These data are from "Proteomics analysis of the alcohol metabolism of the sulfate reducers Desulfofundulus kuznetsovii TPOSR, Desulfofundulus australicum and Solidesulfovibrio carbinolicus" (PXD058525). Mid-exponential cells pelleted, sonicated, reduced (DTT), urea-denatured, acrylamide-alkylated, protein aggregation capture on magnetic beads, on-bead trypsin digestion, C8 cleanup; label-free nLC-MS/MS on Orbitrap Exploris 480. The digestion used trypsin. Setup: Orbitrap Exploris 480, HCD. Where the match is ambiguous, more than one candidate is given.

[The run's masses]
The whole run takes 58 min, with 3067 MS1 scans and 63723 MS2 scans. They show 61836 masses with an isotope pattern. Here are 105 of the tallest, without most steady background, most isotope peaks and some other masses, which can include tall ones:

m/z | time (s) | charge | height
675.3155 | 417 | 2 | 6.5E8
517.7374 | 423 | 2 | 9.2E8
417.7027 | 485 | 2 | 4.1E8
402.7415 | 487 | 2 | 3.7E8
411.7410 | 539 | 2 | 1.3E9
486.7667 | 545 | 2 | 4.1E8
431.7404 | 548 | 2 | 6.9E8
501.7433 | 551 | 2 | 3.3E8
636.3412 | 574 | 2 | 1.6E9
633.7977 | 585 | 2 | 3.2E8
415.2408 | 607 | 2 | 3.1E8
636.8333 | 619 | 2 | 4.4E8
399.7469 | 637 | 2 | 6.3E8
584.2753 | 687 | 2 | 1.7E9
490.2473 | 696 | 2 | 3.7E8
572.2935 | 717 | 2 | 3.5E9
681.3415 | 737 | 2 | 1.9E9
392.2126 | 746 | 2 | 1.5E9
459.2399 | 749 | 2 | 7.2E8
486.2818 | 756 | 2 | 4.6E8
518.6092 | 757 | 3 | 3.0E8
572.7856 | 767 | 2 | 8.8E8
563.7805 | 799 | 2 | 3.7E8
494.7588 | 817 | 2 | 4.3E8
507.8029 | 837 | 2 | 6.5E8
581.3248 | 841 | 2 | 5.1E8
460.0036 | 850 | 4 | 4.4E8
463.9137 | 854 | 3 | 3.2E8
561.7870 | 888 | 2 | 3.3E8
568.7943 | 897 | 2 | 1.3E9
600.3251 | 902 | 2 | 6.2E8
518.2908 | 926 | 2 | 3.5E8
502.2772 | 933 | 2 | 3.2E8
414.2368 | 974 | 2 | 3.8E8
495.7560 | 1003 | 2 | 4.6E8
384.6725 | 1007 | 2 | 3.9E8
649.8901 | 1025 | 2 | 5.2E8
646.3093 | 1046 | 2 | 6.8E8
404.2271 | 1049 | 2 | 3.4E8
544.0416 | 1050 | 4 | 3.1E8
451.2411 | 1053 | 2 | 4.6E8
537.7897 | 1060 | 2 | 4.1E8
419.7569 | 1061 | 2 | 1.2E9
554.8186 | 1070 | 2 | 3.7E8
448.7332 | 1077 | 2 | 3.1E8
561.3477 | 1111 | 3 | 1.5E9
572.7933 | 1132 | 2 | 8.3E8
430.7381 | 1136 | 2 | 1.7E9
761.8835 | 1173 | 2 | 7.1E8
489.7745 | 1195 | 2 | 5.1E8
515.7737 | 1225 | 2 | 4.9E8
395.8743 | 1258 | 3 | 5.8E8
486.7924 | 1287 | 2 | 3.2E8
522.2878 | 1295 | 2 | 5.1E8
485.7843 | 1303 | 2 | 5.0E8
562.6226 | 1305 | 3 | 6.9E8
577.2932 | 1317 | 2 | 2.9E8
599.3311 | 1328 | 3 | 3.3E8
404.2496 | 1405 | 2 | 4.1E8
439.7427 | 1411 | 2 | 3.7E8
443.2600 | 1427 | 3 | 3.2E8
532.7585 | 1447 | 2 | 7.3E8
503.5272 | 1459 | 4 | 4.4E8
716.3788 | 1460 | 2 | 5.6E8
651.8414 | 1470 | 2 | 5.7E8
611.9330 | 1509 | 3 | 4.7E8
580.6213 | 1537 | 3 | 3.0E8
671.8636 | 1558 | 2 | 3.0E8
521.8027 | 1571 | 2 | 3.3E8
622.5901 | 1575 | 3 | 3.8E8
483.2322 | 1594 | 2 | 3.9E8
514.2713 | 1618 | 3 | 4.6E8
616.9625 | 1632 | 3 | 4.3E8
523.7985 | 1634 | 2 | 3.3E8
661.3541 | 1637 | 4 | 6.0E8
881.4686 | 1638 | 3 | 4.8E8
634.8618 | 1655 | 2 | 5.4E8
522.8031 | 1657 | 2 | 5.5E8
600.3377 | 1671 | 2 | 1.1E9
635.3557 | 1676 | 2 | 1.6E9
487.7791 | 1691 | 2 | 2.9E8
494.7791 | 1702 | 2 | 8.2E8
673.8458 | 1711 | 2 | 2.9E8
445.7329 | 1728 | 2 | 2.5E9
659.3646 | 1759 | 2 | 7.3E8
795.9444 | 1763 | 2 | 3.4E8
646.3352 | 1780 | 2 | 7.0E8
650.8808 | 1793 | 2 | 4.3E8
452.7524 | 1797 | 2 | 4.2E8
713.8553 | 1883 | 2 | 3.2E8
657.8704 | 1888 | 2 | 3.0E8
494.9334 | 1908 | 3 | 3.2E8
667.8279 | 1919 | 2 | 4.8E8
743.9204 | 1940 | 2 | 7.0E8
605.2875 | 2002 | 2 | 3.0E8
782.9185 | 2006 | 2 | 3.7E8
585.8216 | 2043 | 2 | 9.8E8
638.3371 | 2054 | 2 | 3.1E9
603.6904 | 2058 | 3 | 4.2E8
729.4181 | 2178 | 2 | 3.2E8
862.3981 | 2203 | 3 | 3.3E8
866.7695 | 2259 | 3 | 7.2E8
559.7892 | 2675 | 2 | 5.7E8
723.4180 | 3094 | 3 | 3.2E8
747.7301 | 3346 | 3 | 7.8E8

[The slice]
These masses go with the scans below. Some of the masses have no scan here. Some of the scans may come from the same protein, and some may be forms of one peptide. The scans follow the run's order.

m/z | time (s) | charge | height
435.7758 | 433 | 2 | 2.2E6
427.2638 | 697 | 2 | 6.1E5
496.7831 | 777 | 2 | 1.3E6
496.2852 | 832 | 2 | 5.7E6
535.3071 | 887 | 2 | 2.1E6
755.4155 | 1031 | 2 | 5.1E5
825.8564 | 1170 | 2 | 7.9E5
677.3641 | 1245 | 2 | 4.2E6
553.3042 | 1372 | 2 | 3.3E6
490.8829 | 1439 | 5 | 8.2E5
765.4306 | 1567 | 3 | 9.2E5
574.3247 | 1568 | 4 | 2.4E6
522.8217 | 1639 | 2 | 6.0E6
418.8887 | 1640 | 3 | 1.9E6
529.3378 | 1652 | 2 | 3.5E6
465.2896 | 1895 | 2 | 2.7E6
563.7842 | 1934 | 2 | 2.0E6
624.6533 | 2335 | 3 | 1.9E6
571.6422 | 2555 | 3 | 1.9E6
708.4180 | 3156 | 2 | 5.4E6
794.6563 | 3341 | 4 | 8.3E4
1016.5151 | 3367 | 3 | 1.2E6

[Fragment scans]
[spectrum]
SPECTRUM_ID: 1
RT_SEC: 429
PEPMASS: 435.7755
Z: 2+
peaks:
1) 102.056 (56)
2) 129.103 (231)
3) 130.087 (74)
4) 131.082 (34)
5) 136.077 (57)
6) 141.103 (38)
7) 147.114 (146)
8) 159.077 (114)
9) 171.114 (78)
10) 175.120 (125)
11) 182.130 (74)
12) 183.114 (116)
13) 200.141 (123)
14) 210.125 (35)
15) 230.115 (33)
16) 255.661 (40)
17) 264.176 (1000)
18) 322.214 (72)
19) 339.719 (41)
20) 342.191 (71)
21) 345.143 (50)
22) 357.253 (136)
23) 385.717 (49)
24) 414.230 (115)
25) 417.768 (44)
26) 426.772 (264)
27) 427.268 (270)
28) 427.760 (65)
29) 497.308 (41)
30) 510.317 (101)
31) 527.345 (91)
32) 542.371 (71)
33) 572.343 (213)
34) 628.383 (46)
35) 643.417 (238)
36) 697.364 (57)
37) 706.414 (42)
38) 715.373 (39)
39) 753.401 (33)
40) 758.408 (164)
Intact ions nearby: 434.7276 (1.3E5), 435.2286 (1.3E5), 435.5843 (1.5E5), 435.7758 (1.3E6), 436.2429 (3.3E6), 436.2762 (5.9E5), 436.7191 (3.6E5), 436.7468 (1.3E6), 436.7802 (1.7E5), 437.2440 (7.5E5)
Peaks accounted for: 147.114: y1 | 357.253: y3 | 542.371: y5 | 643.417: y6 | 322.214: y6^2 | 129.103: y1-H2O | 130.087: y1-NH3 | 210.125: b2-H2O | 200.141: a2 | 426.772: parent-H2O^2 | 427.268: parent-NH3^2
Suggested sequence: QVTGKPIK - secure, 99%

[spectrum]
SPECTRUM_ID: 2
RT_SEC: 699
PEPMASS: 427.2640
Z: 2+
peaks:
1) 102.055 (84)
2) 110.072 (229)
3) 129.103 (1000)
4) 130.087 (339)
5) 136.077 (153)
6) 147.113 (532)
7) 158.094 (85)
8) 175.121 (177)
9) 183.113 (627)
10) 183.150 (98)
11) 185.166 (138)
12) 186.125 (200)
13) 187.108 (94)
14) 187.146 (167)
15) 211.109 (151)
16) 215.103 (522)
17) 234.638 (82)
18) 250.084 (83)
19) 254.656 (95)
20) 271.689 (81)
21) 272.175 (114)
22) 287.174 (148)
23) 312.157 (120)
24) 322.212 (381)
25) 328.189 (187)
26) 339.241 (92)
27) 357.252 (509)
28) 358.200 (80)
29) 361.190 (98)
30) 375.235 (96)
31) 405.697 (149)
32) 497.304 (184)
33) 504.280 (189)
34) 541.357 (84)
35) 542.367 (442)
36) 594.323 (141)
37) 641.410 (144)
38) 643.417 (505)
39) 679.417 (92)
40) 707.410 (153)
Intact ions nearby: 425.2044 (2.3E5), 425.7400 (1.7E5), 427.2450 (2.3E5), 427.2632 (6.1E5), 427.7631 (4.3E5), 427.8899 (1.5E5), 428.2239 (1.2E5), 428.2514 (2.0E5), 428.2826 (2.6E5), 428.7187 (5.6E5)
Relative to scan 1, the neutral mass is about 17.02 Da lighter. Recurring here: scan 1's y1, y3, y5, y6 and y6^2.
Peaks accounted for: 147.113: y1 | 357.252: y3 | 542.367: y5 | 271.689: y5^2 | 643.417: y6 | 322.212: y6^2 | 211.109: b2 | 312.157: b3 | 594.323: b6 | 707.410: b7 | 129.103: y1-H2O | 130.087: y1-NH3 | 339.241: y3-H2O | 183.113: a2 | 679.417: a7 | 186.125: internal-GK | 287.174: internal-TGK
Suggested sequence: (-17.03)-QVTGKPIK - secure, 99%

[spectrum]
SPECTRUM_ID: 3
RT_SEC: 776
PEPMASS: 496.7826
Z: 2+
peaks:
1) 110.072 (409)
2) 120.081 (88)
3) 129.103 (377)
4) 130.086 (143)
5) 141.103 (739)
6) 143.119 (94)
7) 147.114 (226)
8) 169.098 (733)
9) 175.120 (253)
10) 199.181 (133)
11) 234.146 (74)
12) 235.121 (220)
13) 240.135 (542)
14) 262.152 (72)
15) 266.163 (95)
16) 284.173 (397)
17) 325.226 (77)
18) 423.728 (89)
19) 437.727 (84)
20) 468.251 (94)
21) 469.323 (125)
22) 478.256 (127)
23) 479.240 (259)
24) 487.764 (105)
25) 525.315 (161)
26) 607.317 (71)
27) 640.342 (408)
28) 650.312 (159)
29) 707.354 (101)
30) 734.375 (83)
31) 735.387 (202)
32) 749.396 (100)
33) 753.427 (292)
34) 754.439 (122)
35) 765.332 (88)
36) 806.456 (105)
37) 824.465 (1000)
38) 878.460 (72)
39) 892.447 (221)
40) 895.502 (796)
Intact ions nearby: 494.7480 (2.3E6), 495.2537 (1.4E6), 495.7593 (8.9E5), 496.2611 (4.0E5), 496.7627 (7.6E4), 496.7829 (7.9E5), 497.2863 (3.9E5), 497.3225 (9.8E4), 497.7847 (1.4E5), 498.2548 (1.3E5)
Peaks accounted for: 147.114: y1 | 284.173: y2 | 525.315: y4 | 640.342: y5 | 753.427: y6 | 824.465: y7 | 895.502: y8 | 169.098: b2 | 240.135: b3 | 468.251: b5 | 423.728: b8^2 | 129.103: y1-H2O | 130.086: y1-NH3 | 266.163: y2-H2O | 806.456: y7-H2O | 141.103: a2 | 110.072: imm. H
Suggested sequence: PAAIDQLHK - secure, 99%

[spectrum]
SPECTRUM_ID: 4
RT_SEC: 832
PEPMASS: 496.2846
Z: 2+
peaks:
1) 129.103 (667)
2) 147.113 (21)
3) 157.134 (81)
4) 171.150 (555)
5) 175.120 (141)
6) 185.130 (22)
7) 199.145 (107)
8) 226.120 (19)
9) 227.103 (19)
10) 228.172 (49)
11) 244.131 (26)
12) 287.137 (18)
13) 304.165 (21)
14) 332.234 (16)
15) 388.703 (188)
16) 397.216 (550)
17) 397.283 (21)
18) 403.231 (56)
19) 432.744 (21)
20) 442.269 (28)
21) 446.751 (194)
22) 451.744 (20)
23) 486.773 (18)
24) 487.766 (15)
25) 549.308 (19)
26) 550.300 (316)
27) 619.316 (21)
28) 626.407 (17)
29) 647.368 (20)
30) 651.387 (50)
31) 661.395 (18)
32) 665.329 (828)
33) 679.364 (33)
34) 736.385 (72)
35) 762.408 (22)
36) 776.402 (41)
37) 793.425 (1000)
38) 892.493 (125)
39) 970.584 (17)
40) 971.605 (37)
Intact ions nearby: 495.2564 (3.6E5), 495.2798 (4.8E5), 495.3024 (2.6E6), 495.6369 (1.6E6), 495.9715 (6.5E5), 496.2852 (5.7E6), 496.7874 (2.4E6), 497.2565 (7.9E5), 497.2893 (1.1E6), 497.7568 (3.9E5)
Peaks accounted for: 175.120: y1 | 304.165: y2 | 403.231: y3 | 550.300: y4 | 665.329: y5 | 793.425: y6 | 397.216: y6^2 | 892.493: y7 | 446.751: y7^2 | 199.145: b2 | 442.269: b4 | 287.137: y2-NH3 | 776.402: y6-NH3 | 388.703: y6-NH3^2 | 171.150: a2 | 487.766: parent-NH3^2 | 228.172: internal-VK | 244.131: internal-KD
Suggested sequence: VVKDFVER - secure, 99%

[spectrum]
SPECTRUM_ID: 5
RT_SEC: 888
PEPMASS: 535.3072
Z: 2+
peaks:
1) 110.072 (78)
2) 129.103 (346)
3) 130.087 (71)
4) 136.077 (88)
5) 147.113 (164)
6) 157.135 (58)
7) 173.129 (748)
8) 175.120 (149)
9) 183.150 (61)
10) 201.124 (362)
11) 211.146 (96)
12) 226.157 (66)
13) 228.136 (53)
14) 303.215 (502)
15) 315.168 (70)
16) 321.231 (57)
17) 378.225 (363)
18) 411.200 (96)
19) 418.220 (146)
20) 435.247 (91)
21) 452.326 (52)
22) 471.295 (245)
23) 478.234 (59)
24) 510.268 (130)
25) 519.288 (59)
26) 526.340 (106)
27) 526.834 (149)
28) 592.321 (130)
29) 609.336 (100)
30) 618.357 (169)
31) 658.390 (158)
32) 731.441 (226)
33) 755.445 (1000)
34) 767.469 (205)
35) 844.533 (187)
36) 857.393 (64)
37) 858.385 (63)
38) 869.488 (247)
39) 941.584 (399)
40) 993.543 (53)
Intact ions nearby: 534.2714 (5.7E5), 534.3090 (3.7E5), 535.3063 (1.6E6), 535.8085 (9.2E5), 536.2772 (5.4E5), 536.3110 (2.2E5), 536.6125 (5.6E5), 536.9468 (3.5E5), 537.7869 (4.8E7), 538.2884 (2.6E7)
Peaks accounted for: 147.113: y1 | 658.390: y6 | 755.445: y7 | 378.225: y7^2 | 869.488: y8 | 435.247: y8^2 | 201.124: b2 | 315.168: b3 | 129.103: y1-H2O | 130.087: y1-NH3 | 173.129: a2 | 228.136: internal-LN | 411.200: internal-PGQQ | 510.268: internal-PGQQV | 609.336: internal-PGQQVV
Suggested sequence: SLNPGQQVVK - probable, 90%

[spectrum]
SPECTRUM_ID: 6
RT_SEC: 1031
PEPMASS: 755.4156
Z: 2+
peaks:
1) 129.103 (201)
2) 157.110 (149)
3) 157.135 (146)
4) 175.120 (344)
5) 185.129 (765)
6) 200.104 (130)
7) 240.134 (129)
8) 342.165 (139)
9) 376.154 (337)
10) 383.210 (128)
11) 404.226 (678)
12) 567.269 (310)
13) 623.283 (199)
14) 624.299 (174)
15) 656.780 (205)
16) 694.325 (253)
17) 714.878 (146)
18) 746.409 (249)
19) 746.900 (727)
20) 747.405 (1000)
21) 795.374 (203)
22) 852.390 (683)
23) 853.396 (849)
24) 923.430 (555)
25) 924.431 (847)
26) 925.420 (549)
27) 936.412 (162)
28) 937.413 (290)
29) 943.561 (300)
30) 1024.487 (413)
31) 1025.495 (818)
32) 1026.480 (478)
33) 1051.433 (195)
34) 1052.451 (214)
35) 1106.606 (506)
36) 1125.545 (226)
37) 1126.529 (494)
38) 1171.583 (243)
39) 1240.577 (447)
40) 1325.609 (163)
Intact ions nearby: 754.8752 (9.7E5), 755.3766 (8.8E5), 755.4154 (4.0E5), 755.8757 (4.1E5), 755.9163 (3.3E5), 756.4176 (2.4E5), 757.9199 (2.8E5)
Peaks accounted for: 175.120: y1 | 404.226: y4 | 943.561: y9 | 567.269: b5 | 383.210: b7^2 | 1106.606: b10 | 157.110: y1-H2O | 747.405: b7-H2O | 746.409: parent-H2O^2 | 746.900: parent-NH3^2
Suggested sequence: RTGHDVVLLDTAGR - probable, 90%

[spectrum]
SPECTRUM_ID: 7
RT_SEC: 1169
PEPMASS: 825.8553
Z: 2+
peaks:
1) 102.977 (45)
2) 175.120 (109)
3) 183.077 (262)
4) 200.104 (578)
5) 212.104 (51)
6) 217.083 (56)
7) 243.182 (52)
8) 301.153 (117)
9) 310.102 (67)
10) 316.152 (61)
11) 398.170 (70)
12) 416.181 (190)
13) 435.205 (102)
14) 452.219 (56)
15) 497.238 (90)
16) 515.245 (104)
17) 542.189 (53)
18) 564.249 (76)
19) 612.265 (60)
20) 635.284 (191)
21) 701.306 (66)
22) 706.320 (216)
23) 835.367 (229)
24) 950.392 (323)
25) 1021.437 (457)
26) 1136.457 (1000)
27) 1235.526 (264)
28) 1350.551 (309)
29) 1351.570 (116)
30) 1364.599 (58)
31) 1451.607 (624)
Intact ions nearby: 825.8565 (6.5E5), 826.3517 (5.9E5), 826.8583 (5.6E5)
Peaks accounted for: 175.120: y1 | 435.205: y3 | 564.249: y4 | 635.284: y5 | 706.320: y6 | 835.367: y7 | 950.392: y8 | 1021.437: y9 | 1136.457: y10 | 1235.526: y11 | 1350.551: y12 | 1451.607: y13 | 200.104: b2 | 301.153: b3 | 416.181: b4 | 515.245: b5 | 701.306: b7 | 183.077: b2-NH3 | 398.170: b4-H2O | 497.238: b5-H2O | 612.265: b6-H2O | 217.083: internal-TD | 316.152: internal-TDV
Suggested sequence: AQTDVDADEAAEMER - secure, 99%

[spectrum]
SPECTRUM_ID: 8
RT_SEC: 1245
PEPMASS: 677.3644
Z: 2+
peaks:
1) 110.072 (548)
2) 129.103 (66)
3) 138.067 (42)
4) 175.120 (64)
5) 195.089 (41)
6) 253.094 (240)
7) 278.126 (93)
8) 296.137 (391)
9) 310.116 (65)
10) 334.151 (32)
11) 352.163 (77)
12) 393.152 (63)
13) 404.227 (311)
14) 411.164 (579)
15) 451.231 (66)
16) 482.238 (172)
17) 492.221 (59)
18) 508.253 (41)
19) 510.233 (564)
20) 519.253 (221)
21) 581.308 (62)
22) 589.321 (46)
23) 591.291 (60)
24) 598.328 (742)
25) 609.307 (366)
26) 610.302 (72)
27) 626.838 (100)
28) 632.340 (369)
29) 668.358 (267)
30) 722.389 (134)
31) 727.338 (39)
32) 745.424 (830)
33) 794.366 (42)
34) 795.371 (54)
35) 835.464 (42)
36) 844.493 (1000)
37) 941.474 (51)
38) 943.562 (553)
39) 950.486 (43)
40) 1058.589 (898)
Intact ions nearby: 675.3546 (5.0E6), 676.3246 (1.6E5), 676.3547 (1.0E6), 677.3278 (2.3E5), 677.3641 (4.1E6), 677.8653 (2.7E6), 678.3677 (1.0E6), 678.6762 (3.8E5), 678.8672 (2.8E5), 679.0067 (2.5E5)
Against scan 6, the neutral mass is about 156.10 Da lighter. Recurring here: scan 6's y1, y4 and y9. Shifted by that mass: scan 6's b5 to 411.164 (b4 here).
Peaks accounted for: 175.120: y1 | 404.227: y4 | 519.253: y5 | 632.340: y6 | 745.424: y7 | 844.493: y8 | 943.562: y9 | 1058.589: y10 | 598.328: y11^2 | 626.838: y12^2 | 296.137: b3 | 411.164: b4 | 510.233: b5 | 609.307: b6 | 722.389: b7 | 835.464: b8 | 589.321: y11-H2O^2 | 278.126: b3-H2O | 393.152: b4-H2O | 492.221: b5-H2O | 591.291: b6-H2O | 482.238: a5 | 581.308: a6 | 668.358: parent-H2O^2 | 195.089: internal-GH | 253.094: internal-HD | 310.116: internal-GHD | 352.163: internal-HDV | 451.231: internal-HDVV | 110.072: imm. H
Suggested sequence: TGHDVVLLDTAGR - secure, 99%

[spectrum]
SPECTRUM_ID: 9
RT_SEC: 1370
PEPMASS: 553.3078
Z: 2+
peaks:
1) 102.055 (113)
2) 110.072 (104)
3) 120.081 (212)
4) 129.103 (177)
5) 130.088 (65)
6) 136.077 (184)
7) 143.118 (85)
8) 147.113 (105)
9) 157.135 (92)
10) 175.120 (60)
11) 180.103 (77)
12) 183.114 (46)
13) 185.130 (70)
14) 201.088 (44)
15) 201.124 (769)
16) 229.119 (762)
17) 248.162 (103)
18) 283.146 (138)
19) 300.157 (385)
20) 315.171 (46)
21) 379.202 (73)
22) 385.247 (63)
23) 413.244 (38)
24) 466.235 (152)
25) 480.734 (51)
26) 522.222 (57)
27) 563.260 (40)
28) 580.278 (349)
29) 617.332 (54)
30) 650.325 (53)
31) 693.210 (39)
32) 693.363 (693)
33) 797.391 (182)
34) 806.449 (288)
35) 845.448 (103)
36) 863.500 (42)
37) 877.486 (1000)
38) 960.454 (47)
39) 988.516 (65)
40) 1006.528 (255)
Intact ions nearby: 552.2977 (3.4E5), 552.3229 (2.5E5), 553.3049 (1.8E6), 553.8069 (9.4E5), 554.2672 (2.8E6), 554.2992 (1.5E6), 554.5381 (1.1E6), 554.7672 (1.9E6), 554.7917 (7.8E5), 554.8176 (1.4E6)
Peaks accounted for: 147.113: y1 | 248.162: y2 | 379.202: y3 | 466.235: y4 | 580.278: y5 | 693.363: y6 | 806.449: y7 | 877.486: y8 | 1006.528: y9 | 229.119: b2 | 300.157: b3 | 413.244: b4 | 129.103: y1-H2O | 130.088: y1-NH3 | 988.516: y9-H2O | 201.124: a2 | 385.247: a4 | 157.135: internal-AI-CO | 185.130: internal-AI | 201.088: internal-EA | 102.055: imm. E
Suggested sequence: VEAIINSMTK - probable, 90%
Likely also present: FYFKDMEK (2+, m/z 554.27): 522.222: y4 | 650.325: y5 | 797.391: y6 | 960.454: y7

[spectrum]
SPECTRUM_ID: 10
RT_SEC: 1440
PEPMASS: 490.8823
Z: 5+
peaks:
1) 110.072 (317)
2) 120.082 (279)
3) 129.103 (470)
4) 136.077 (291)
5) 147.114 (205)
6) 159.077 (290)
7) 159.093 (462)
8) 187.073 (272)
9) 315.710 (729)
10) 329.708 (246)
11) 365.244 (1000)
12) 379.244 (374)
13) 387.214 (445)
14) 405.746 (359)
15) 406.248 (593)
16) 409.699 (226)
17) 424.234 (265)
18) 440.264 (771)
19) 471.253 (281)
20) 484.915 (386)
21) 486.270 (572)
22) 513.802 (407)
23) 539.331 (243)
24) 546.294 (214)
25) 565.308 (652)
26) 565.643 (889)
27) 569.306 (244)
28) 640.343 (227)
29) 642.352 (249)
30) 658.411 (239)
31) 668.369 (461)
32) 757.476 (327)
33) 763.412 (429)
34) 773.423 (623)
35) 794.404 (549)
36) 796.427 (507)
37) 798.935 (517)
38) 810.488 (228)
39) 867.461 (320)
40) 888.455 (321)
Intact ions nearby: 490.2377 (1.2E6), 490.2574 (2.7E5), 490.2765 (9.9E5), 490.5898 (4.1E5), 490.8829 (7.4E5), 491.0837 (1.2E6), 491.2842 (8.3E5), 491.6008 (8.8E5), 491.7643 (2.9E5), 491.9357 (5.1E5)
Peaks accounted for: 147.114: y1 | 640.343: y5 | 763.412: y13^2 | 798.935: y14^2 | 565.308: y15^3 | 658.411: b5 | 329.708: b5^2 | 757.476: b6 | 379.244: b6^2 | 129.103: y1-H2O | 110.072: imm. H | 136.077: imm. Y | 565.643: y15^3 13C
Suggested sequence: RKPYLVPADVYRPAAIDQLHK - probable, 90%

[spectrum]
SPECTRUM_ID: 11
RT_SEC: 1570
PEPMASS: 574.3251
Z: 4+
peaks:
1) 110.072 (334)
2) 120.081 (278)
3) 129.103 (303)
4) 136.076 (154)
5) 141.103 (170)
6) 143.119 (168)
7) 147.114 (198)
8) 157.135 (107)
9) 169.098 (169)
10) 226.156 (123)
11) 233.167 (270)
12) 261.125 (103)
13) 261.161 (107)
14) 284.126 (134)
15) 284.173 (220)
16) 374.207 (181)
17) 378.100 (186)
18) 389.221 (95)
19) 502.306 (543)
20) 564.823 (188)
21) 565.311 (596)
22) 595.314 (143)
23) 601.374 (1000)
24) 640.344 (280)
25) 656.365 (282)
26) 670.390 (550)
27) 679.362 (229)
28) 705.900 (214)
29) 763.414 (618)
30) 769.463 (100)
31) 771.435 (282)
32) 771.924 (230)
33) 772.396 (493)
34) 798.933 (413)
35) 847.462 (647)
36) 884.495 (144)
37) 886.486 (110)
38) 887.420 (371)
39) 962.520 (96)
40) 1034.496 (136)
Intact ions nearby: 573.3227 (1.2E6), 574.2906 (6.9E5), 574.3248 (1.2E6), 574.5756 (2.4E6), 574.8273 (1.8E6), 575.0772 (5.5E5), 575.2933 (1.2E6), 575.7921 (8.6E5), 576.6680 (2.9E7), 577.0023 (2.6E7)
Compared with scan 10, this peptide measures about 156.10 Da lighter. Recurring here: that scan's y1, y5, y13^2, y14^2 and y15^3. Shifted by that mass: scan 10's b5 to 502.306 (b4 here), b6 to 601.374 (b5 here).
Peaks accounted for: 147.114: y1 | 284.173: y2 | 640.344: y5 | 656.365: y11^2 | 705.900: y12^2 | 763.414: y13^2 | 798.933: y14^2 | 847.462: y15^2 | 565.311: y15^3 | 226.156: b2 | 389.221: b3 | 502.306: b4 | 601.374: b5 | 769.463: b7 | 884.495: b8 | 771.435: b14^2 | 129.103: y1-H2O | 141.103: internal-PA-CO | 169.098: internal-PA | 261.125: internal-PY | 284.126: internal-PAD | 374.207: internal-PYL | 110.072: imm. H | 136.076: imm. Y
Suggested sequence: KPYLVPADVYRPAAIDQLHK - secure, 99%

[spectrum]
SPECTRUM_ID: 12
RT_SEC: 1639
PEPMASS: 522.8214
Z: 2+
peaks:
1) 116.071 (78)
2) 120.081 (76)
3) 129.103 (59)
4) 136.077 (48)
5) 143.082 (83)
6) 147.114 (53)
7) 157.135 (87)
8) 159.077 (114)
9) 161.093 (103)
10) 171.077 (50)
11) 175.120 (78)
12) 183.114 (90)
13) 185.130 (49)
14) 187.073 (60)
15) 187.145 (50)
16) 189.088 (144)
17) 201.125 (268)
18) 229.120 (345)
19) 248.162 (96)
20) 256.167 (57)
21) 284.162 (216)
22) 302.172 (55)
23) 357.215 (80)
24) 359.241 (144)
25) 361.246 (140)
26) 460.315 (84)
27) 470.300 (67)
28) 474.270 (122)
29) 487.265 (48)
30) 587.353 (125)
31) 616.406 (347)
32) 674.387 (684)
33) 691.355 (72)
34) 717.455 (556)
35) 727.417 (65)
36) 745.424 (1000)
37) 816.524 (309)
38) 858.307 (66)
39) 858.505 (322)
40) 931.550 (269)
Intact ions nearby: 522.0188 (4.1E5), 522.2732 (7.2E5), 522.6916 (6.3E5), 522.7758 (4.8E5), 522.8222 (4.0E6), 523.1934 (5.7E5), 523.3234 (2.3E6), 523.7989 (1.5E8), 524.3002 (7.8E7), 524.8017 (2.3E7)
Peaks accounted for: 147.114: y1 | 248.162: y2 | 361.246: y3 | 460.315: y4 | 616.406: y6 | 717.455: y7 | 816.524: y8 | 931.550: y9 | 229.120: b2 | 129.103: y1-H2O | 201.125: a2 | 256.167: internal-GVV | 357.215: internal-VTGV
Suggested sequence: LDVTGVVLTK - secure, 99%
Likely also present: STIASLDALR (2+, m/z 523.80): 175.120: y1 | 189.088: b2 | 302.172: b3 | 359.241: y3 | 474.270: y4 | 587.353: y5 | 674.387: y6 | 745.424: y7 | 858.505: y8

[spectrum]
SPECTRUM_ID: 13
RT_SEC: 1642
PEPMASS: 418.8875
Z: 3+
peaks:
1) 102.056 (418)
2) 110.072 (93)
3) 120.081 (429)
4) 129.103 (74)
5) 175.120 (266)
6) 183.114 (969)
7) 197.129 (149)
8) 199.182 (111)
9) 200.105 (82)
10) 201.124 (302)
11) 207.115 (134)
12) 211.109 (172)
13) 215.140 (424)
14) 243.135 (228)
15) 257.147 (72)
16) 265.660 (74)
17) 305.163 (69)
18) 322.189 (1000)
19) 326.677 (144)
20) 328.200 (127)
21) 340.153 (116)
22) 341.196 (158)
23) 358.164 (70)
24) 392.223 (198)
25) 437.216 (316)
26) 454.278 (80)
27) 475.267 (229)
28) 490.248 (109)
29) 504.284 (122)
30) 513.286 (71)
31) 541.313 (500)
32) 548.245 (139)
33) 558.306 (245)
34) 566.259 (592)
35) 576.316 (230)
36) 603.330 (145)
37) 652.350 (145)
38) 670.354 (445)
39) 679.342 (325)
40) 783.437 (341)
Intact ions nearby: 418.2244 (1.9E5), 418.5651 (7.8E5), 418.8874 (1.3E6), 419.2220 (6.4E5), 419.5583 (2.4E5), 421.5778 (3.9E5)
Peaks accounted for: 175.120: y1 | 322.189: y2 | 437.216: y3 | 566.259: y4 | 679.342: y5 | 328.200: b3 | 475.267: b4 | 576.316: b5 | 305.163: y2-NH3 | 548.245: y4-H2O | 183.114: b2-NH3 | 558.306: b5-H2O | 197.129: internal-TL-H2O | 200.105: internal-AQ | 215.140: internal-TL | 243.135: internal-LE | 340.153: internal-LED-H2O | 358.164: internal-LED | 102.056: imm. E | 120.081: imm. F
Suggested sequence: KAQFTLEDFR - probable, 90%

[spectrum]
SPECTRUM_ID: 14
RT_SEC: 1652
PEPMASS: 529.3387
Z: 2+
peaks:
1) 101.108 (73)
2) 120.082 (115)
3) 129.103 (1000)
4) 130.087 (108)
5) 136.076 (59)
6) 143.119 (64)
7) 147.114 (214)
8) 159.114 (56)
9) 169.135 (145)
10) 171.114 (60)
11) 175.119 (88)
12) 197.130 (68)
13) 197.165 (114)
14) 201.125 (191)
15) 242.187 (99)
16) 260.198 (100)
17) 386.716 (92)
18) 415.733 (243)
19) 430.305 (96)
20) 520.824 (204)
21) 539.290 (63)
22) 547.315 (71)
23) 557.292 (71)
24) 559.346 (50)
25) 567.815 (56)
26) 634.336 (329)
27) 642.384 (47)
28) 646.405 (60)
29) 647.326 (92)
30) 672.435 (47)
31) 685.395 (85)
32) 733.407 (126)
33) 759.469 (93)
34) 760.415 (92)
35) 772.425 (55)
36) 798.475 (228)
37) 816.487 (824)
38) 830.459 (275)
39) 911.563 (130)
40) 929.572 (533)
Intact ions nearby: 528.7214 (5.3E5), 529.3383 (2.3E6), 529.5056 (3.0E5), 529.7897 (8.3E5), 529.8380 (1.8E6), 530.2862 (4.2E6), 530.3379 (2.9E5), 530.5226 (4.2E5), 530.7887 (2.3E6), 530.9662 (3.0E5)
Peaks accounted for: 147.114: y1 | 260.198: y2 | 430.305: y4 | 559.346: y5 | 672.435: y6 | 759.469: y7 | 816.487: y8 | 929.572: y9 | 242.187: b2 | 685.395: b7 | 798.475: b8 | 911.563: b9 | 129.103: y1-H2O | 130.087: y1-NH3 | 101.108: a1 | 520.824: parent-NH3^2 | 143.119: internal-LG-CO | 171.114: internal-LG | 201.125: internal-SL
Suggested sequence: KLGSLEGLLK - secure, 99%

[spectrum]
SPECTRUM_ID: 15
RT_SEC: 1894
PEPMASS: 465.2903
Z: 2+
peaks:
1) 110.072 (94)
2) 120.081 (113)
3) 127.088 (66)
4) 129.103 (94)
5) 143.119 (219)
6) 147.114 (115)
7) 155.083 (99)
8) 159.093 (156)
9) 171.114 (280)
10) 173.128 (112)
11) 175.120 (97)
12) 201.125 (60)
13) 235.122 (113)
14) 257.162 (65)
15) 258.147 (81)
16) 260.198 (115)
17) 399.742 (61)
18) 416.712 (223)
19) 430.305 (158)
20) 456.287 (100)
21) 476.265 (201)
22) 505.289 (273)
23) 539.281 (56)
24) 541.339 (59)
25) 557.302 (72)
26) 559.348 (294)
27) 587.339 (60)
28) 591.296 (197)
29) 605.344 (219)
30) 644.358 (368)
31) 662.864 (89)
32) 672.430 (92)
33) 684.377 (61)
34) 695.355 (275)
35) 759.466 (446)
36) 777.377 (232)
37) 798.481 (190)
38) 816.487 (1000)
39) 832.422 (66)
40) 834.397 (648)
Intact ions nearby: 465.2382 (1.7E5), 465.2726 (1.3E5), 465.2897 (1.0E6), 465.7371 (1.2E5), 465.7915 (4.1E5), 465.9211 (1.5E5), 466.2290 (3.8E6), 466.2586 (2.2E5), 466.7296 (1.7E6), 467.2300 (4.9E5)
Compared with scan 14, the neutral mass is about 128.10 Da lighter. Shared peaks include scan 14's y1, y2, y4, y5, y6, y7 and y8. Shifted by that mass: scan 14's b7 to 557.302 (b6 here).
Peaks accounted for: 147.114: y1 | 260.198: y2 | 430.305: y4 | 559.348: y5 | 672.430: y6 | 759.466: y7 | 816.487: y8 | 171.114: b2 | 258.147: b3 | 557.302: b6 | 129.103: y1-H2O | 541.339: y5-H2O | 798.481: y8-H2O | 399.742: y8-H2O^2 | 539.281: b6-H2O | 143.119: a2 | 456.287: parent-H2O^2 | 173.128: internal-SL-CO | 201.125: internal-SL
Suggested sequence: LGSLEGLLK - secure, 99%

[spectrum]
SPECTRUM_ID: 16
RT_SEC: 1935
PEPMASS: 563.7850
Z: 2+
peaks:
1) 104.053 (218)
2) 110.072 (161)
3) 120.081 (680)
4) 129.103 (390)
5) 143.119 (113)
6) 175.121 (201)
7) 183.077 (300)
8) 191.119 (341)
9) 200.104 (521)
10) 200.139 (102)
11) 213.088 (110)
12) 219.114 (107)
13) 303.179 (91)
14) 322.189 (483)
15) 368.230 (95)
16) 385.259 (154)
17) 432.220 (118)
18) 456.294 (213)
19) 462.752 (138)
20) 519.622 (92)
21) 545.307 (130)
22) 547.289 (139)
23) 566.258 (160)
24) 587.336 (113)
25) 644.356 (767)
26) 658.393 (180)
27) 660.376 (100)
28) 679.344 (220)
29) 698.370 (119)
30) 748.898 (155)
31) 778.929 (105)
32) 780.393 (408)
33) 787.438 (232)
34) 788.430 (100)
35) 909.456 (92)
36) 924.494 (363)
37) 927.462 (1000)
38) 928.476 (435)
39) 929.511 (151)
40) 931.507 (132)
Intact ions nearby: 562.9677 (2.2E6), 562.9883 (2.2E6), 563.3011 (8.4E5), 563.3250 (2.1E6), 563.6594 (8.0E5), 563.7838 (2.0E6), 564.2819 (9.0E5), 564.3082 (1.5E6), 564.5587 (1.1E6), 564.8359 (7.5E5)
Against scan 13, this peptide measures about 128.09 Da lighter. Shared peaks include that scan's y1, y2, y4 and y5.
Peaks accounted for: 175.121: y1 | 322.189: y2 | 566.258: y4 | 679.344: y5 | 780.393: y6 | 927.462: y7 | 200.104: b2 | 909.456: y7-H2O | 183.077: b2-NH3 | 120.081: imm. F
Suggested sequence: AQFTLEDFR - secure, 99%
Likely also present: AFAKEPLTTEQIHELLEAGR (4+, m/z 564.06): 219.114: b2 | 303.179: y3 | 432.220: y4 | 545.307: y5 | 547.289: b5 | 658.393: y6 | 787.438: y7 | 924.494: y8

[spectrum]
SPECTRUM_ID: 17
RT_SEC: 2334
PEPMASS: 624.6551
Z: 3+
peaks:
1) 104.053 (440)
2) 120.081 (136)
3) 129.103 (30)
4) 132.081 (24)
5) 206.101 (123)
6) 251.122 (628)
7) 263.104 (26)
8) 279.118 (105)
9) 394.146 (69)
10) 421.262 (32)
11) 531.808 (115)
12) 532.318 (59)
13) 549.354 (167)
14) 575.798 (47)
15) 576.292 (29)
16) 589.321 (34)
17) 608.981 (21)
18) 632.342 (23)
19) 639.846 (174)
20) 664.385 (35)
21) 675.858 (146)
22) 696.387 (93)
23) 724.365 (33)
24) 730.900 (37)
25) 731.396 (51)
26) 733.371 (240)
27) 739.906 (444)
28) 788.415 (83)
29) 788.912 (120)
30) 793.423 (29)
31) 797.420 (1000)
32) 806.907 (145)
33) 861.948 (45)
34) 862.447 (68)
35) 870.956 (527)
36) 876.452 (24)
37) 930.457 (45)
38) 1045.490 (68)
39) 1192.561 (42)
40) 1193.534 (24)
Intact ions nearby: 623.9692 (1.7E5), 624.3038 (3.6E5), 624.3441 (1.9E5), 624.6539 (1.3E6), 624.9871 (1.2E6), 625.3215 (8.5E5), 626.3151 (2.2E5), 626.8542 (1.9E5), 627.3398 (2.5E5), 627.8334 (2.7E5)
Peaks accounted for: 549.354: y4 | 664.385: y5 | 793.423: y6 | 531.808: y8^2 | 589.321: y9^2 | 639.846: y10^2 | 696.387: y11^2 | 739.906: y12^2 | 797.420: y13^2 | 870.956: y14^2 | 279.118: b2 | 394.146: b3 | 129.103: y1-H2O | 730.900: y12-H2O^2 | 731.396: y12-NH3^2 | 788.415: y13-H2O^2 | 788.912: y13-NH3^2 | 861.948: y14-H2O^2 | 862.447: y14-NH3^2 | 251.122: a2 | 263.104: internal-FD | 104.053: imm. M | 120.081: imm. F
Suggested sequence: MFDSLTDRLEDVFRK - secure, 99%

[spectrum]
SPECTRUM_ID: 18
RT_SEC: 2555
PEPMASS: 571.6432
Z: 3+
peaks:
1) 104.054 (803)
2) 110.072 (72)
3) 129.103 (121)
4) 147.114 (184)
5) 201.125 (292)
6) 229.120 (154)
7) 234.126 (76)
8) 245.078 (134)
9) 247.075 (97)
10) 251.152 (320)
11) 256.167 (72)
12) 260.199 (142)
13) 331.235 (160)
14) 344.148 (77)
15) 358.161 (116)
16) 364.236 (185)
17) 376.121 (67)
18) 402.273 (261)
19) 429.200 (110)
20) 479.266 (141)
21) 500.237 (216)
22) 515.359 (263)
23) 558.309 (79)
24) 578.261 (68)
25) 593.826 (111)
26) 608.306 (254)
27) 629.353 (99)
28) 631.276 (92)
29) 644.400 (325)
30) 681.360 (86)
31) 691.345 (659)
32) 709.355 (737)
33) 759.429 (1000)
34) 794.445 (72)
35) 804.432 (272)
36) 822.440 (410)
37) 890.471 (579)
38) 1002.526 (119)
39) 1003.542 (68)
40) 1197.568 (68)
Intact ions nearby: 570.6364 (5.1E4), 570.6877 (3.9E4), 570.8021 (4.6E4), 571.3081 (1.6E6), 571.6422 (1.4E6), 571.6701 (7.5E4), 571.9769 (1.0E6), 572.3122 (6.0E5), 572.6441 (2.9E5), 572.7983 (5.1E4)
Peaks accounted for: 147.114: y1 | 260.199: y2 | 331.235: y3 | 402.273: y4 | 515.359: y5 | 644.400: y6 | 759.429: y7 | 890.471: y8 | 251.152: b2 | 364.236: b3 | 479.266: b4 | 608.306: b5 | 709.355: b6 | 822.440: b7 | 691.345: b12^2 | 129.103: y1-H2O | 804.432: b7-H2O | 681.360: a6 | 794.445: a7 | 201.125: internal-ID-CO | 229.120: internal-ID | 245.078: internal-DE | 247.075: internal-MD | 256.167: internal-LAA | 358.161: internal-IDE | 376.121: internal-MDE | 429.200: internal-DELA | 104.054: imm. M | 110.072: imm. H
Suggested sequence: LHIDETLMDELAAIK selected as M+1 - secure, 99%

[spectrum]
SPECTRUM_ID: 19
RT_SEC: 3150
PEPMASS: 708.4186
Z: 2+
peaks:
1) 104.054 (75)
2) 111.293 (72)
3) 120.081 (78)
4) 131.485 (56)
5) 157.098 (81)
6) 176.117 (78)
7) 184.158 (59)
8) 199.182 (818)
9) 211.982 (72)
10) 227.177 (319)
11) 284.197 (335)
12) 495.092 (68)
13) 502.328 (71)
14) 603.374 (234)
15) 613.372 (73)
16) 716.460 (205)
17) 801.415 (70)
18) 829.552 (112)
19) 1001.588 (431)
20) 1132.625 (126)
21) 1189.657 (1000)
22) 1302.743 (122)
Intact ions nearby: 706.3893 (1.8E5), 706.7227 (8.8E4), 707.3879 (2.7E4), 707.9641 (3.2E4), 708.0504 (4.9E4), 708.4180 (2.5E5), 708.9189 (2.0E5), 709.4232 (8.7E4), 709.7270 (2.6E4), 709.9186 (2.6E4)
Peaks accounted for: 502.328: y4 | 603.374: y5 | 716.460: y6 | 829.552: y7 | 1001.588: y9 | 1132.625: y10 | 1189.657: y11 | 1302.743: y12 | 227.177: b2 | 284.197: b3 | 199.182: a2 | 104.054: imm. M
Suggested sequence: ILGMGDILTLIEK - secure, 99%

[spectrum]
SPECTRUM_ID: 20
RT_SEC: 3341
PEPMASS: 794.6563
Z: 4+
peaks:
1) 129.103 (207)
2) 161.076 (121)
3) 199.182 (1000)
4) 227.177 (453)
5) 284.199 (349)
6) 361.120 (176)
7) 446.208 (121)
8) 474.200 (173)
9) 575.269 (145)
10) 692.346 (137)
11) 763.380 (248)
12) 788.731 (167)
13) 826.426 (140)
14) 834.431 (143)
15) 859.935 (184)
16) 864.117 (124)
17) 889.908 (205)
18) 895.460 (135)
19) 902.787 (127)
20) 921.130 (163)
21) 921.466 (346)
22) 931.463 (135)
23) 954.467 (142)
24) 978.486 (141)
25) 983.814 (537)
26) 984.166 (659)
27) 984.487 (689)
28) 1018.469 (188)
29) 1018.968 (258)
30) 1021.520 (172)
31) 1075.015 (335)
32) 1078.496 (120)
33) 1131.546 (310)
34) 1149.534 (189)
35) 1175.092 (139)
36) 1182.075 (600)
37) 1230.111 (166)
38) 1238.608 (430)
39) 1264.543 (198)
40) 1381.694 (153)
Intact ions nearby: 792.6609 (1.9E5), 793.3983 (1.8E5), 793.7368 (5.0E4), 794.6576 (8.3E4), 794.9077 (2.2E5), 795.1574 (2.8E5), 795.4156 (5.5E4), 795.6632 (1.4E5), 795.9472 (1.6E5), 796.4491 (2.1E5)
Peaks accounted for: 692.346: y5 | 763.380: y6 | 834.431: y7 | 1078.496: y9 | 1149.534: y10 | 575.269: y10^2 | 1264.543: y11 | 889.908: y16^2 | 1018.469: y18^2 | 1075.015: y19^2 | 1131.546: y20^2 | 1182.075: y21^2 | 1238.608: y22^2 | 921.130: y25^3 | 983.814: y27^3 | 1021.520: y28^3 | 227.177: b2 | 284.199: b3 | 129.103: y1-H2O | 1230.111: y22-NH3^2 | 199.182: a2 | 361.120: internal-GMGD | 921.466: y25^3 13C | 1018.968: y18^2 13C
Suggested sequence: ILGMGDILTLIEKAQTDVDADEAAEMERK - secure, 99%

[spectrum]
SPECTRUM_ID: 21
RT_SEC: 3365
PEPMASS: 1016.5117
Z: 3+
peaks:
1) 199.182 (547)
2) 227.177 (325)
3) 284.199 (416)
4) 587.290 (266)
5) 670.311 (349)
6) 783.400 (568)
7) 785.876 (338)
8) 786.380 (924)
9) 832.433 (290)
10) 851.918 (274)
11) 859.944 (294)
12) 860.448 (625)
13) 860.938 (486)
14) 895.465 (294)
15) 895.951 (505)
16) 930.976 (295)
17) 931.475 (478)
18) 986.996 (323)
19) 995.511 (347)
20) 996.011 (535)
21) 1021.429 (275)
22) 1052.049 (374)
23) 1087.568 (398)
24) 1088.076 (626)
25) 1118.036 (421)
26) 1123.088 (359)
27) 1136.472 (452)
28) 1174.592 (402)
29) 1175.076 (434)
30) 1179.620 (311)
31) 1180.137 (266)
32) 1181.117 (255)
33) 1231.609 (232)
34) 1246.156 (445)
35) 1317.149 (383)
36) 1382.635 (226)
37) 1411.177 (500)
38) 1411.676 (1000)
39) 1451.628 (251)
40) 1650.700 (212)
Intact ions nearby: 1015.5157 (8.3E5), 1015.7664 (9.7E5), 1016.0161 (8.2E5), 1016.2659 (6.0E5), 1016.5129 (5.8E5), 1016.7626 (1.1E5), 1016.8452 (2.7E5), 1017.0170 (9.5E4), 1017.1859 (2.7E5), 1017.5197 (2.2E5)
Relative to scan 20, the neutral mass is about 128.08 Da lighter. Shared peaks include that scan's b2 and b3. Moved by the same mass, divided by the ion's charge: scan 20's y10 to 1021.429 (y9 here), y11 to 1136.472 (y10 here), y21^2 to 1118.036 (y20^2 here), y22^2 to 1174.592 (y21^2 here).
Peaks accounted for: 1021.429: y9 | 1136.472: y10 | 1650.700: y15 | 1118.036: y20^2 | 1174.592: y21^2 | 1317.149: y24^2 | 1411.177: y26^2 | 227.177: b2 | 284.199: b3 | 587.290: b6 | 199.182: a2 | 1411.676: y26^2 13C
Suggested sequence: ILGMGDILTLIEKAQTDVDADEAAEMER - probable, 90%

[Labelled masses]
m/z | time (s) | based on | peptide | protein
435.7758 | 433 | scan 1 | QVTGKPIK | ffh
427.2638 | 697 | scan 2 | (-17.03)-QVTGKPIK | ffh
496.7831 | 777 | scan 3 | PAAIDQLHK | ffh
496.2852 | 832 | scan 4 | VVKDFVER | ffh
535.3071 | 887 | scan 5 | SLNPGQQVVK | ffh
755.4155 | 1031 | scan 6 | RTGHDVVLLDTAGR | ffh
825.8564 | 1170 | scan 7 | AQTDVDADEAAEMER | ffh
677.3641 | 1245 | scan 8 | TGHDVVLLDTAGR | ffh
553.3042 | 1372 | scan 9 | VEAIINSMTK | ffh
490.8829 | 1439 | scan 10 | RKPYLVPADVYRPAAIDQLHK | ffh
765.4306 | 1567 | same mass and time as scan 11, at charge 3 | KPYLVPADVYRPAAIDQLHK | ffh
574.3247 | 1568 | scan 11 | KPYLVPADVYRPAAIDQLHK | ffh
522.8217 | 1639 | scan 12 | LDVTGVVLTK | ffh
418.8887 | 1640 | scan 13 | KAQFTLEDFR | ffh
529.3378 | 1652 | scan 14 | KLGSLEGLLK | ffh
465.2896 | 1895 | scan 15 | LGSLEGLLK | ffh
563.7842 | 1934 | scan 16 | AQFTLEDFR | ffh
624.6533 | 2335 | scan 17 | MFDSLTDRLEDVFRK | ffh
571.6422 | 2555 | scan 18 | LHIDETLMDELAAIK selected as M+1 | ffh
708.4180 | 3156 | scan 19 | ILGMGDILTLIEK | ffh
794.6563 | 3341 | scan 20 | ILGMGDILTLIEKAQTDVDADEAAEMERK | ffh
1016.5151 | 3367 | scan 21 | ILGMGDILTLIEKAQTDVDADEAAEMER | ffh

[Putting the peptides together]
- Scans 1, 2, 3, 4, 5, 6, 7, 8, 9, 10, 11, 12, 13, 14, 15, 16, 17, 18, 19, 20 and 21: 20 peptides of Signal recognition particle protein (ffh, A0A4P6HYX9, Solidesulfovibrio carbinolicus). These scans cover residues 1-15, 47-54, 67-76, 129-149, 180-208, 239-248, 263-270, 293-321, 324-333, 341-350 and 375-384 of its 508 residues.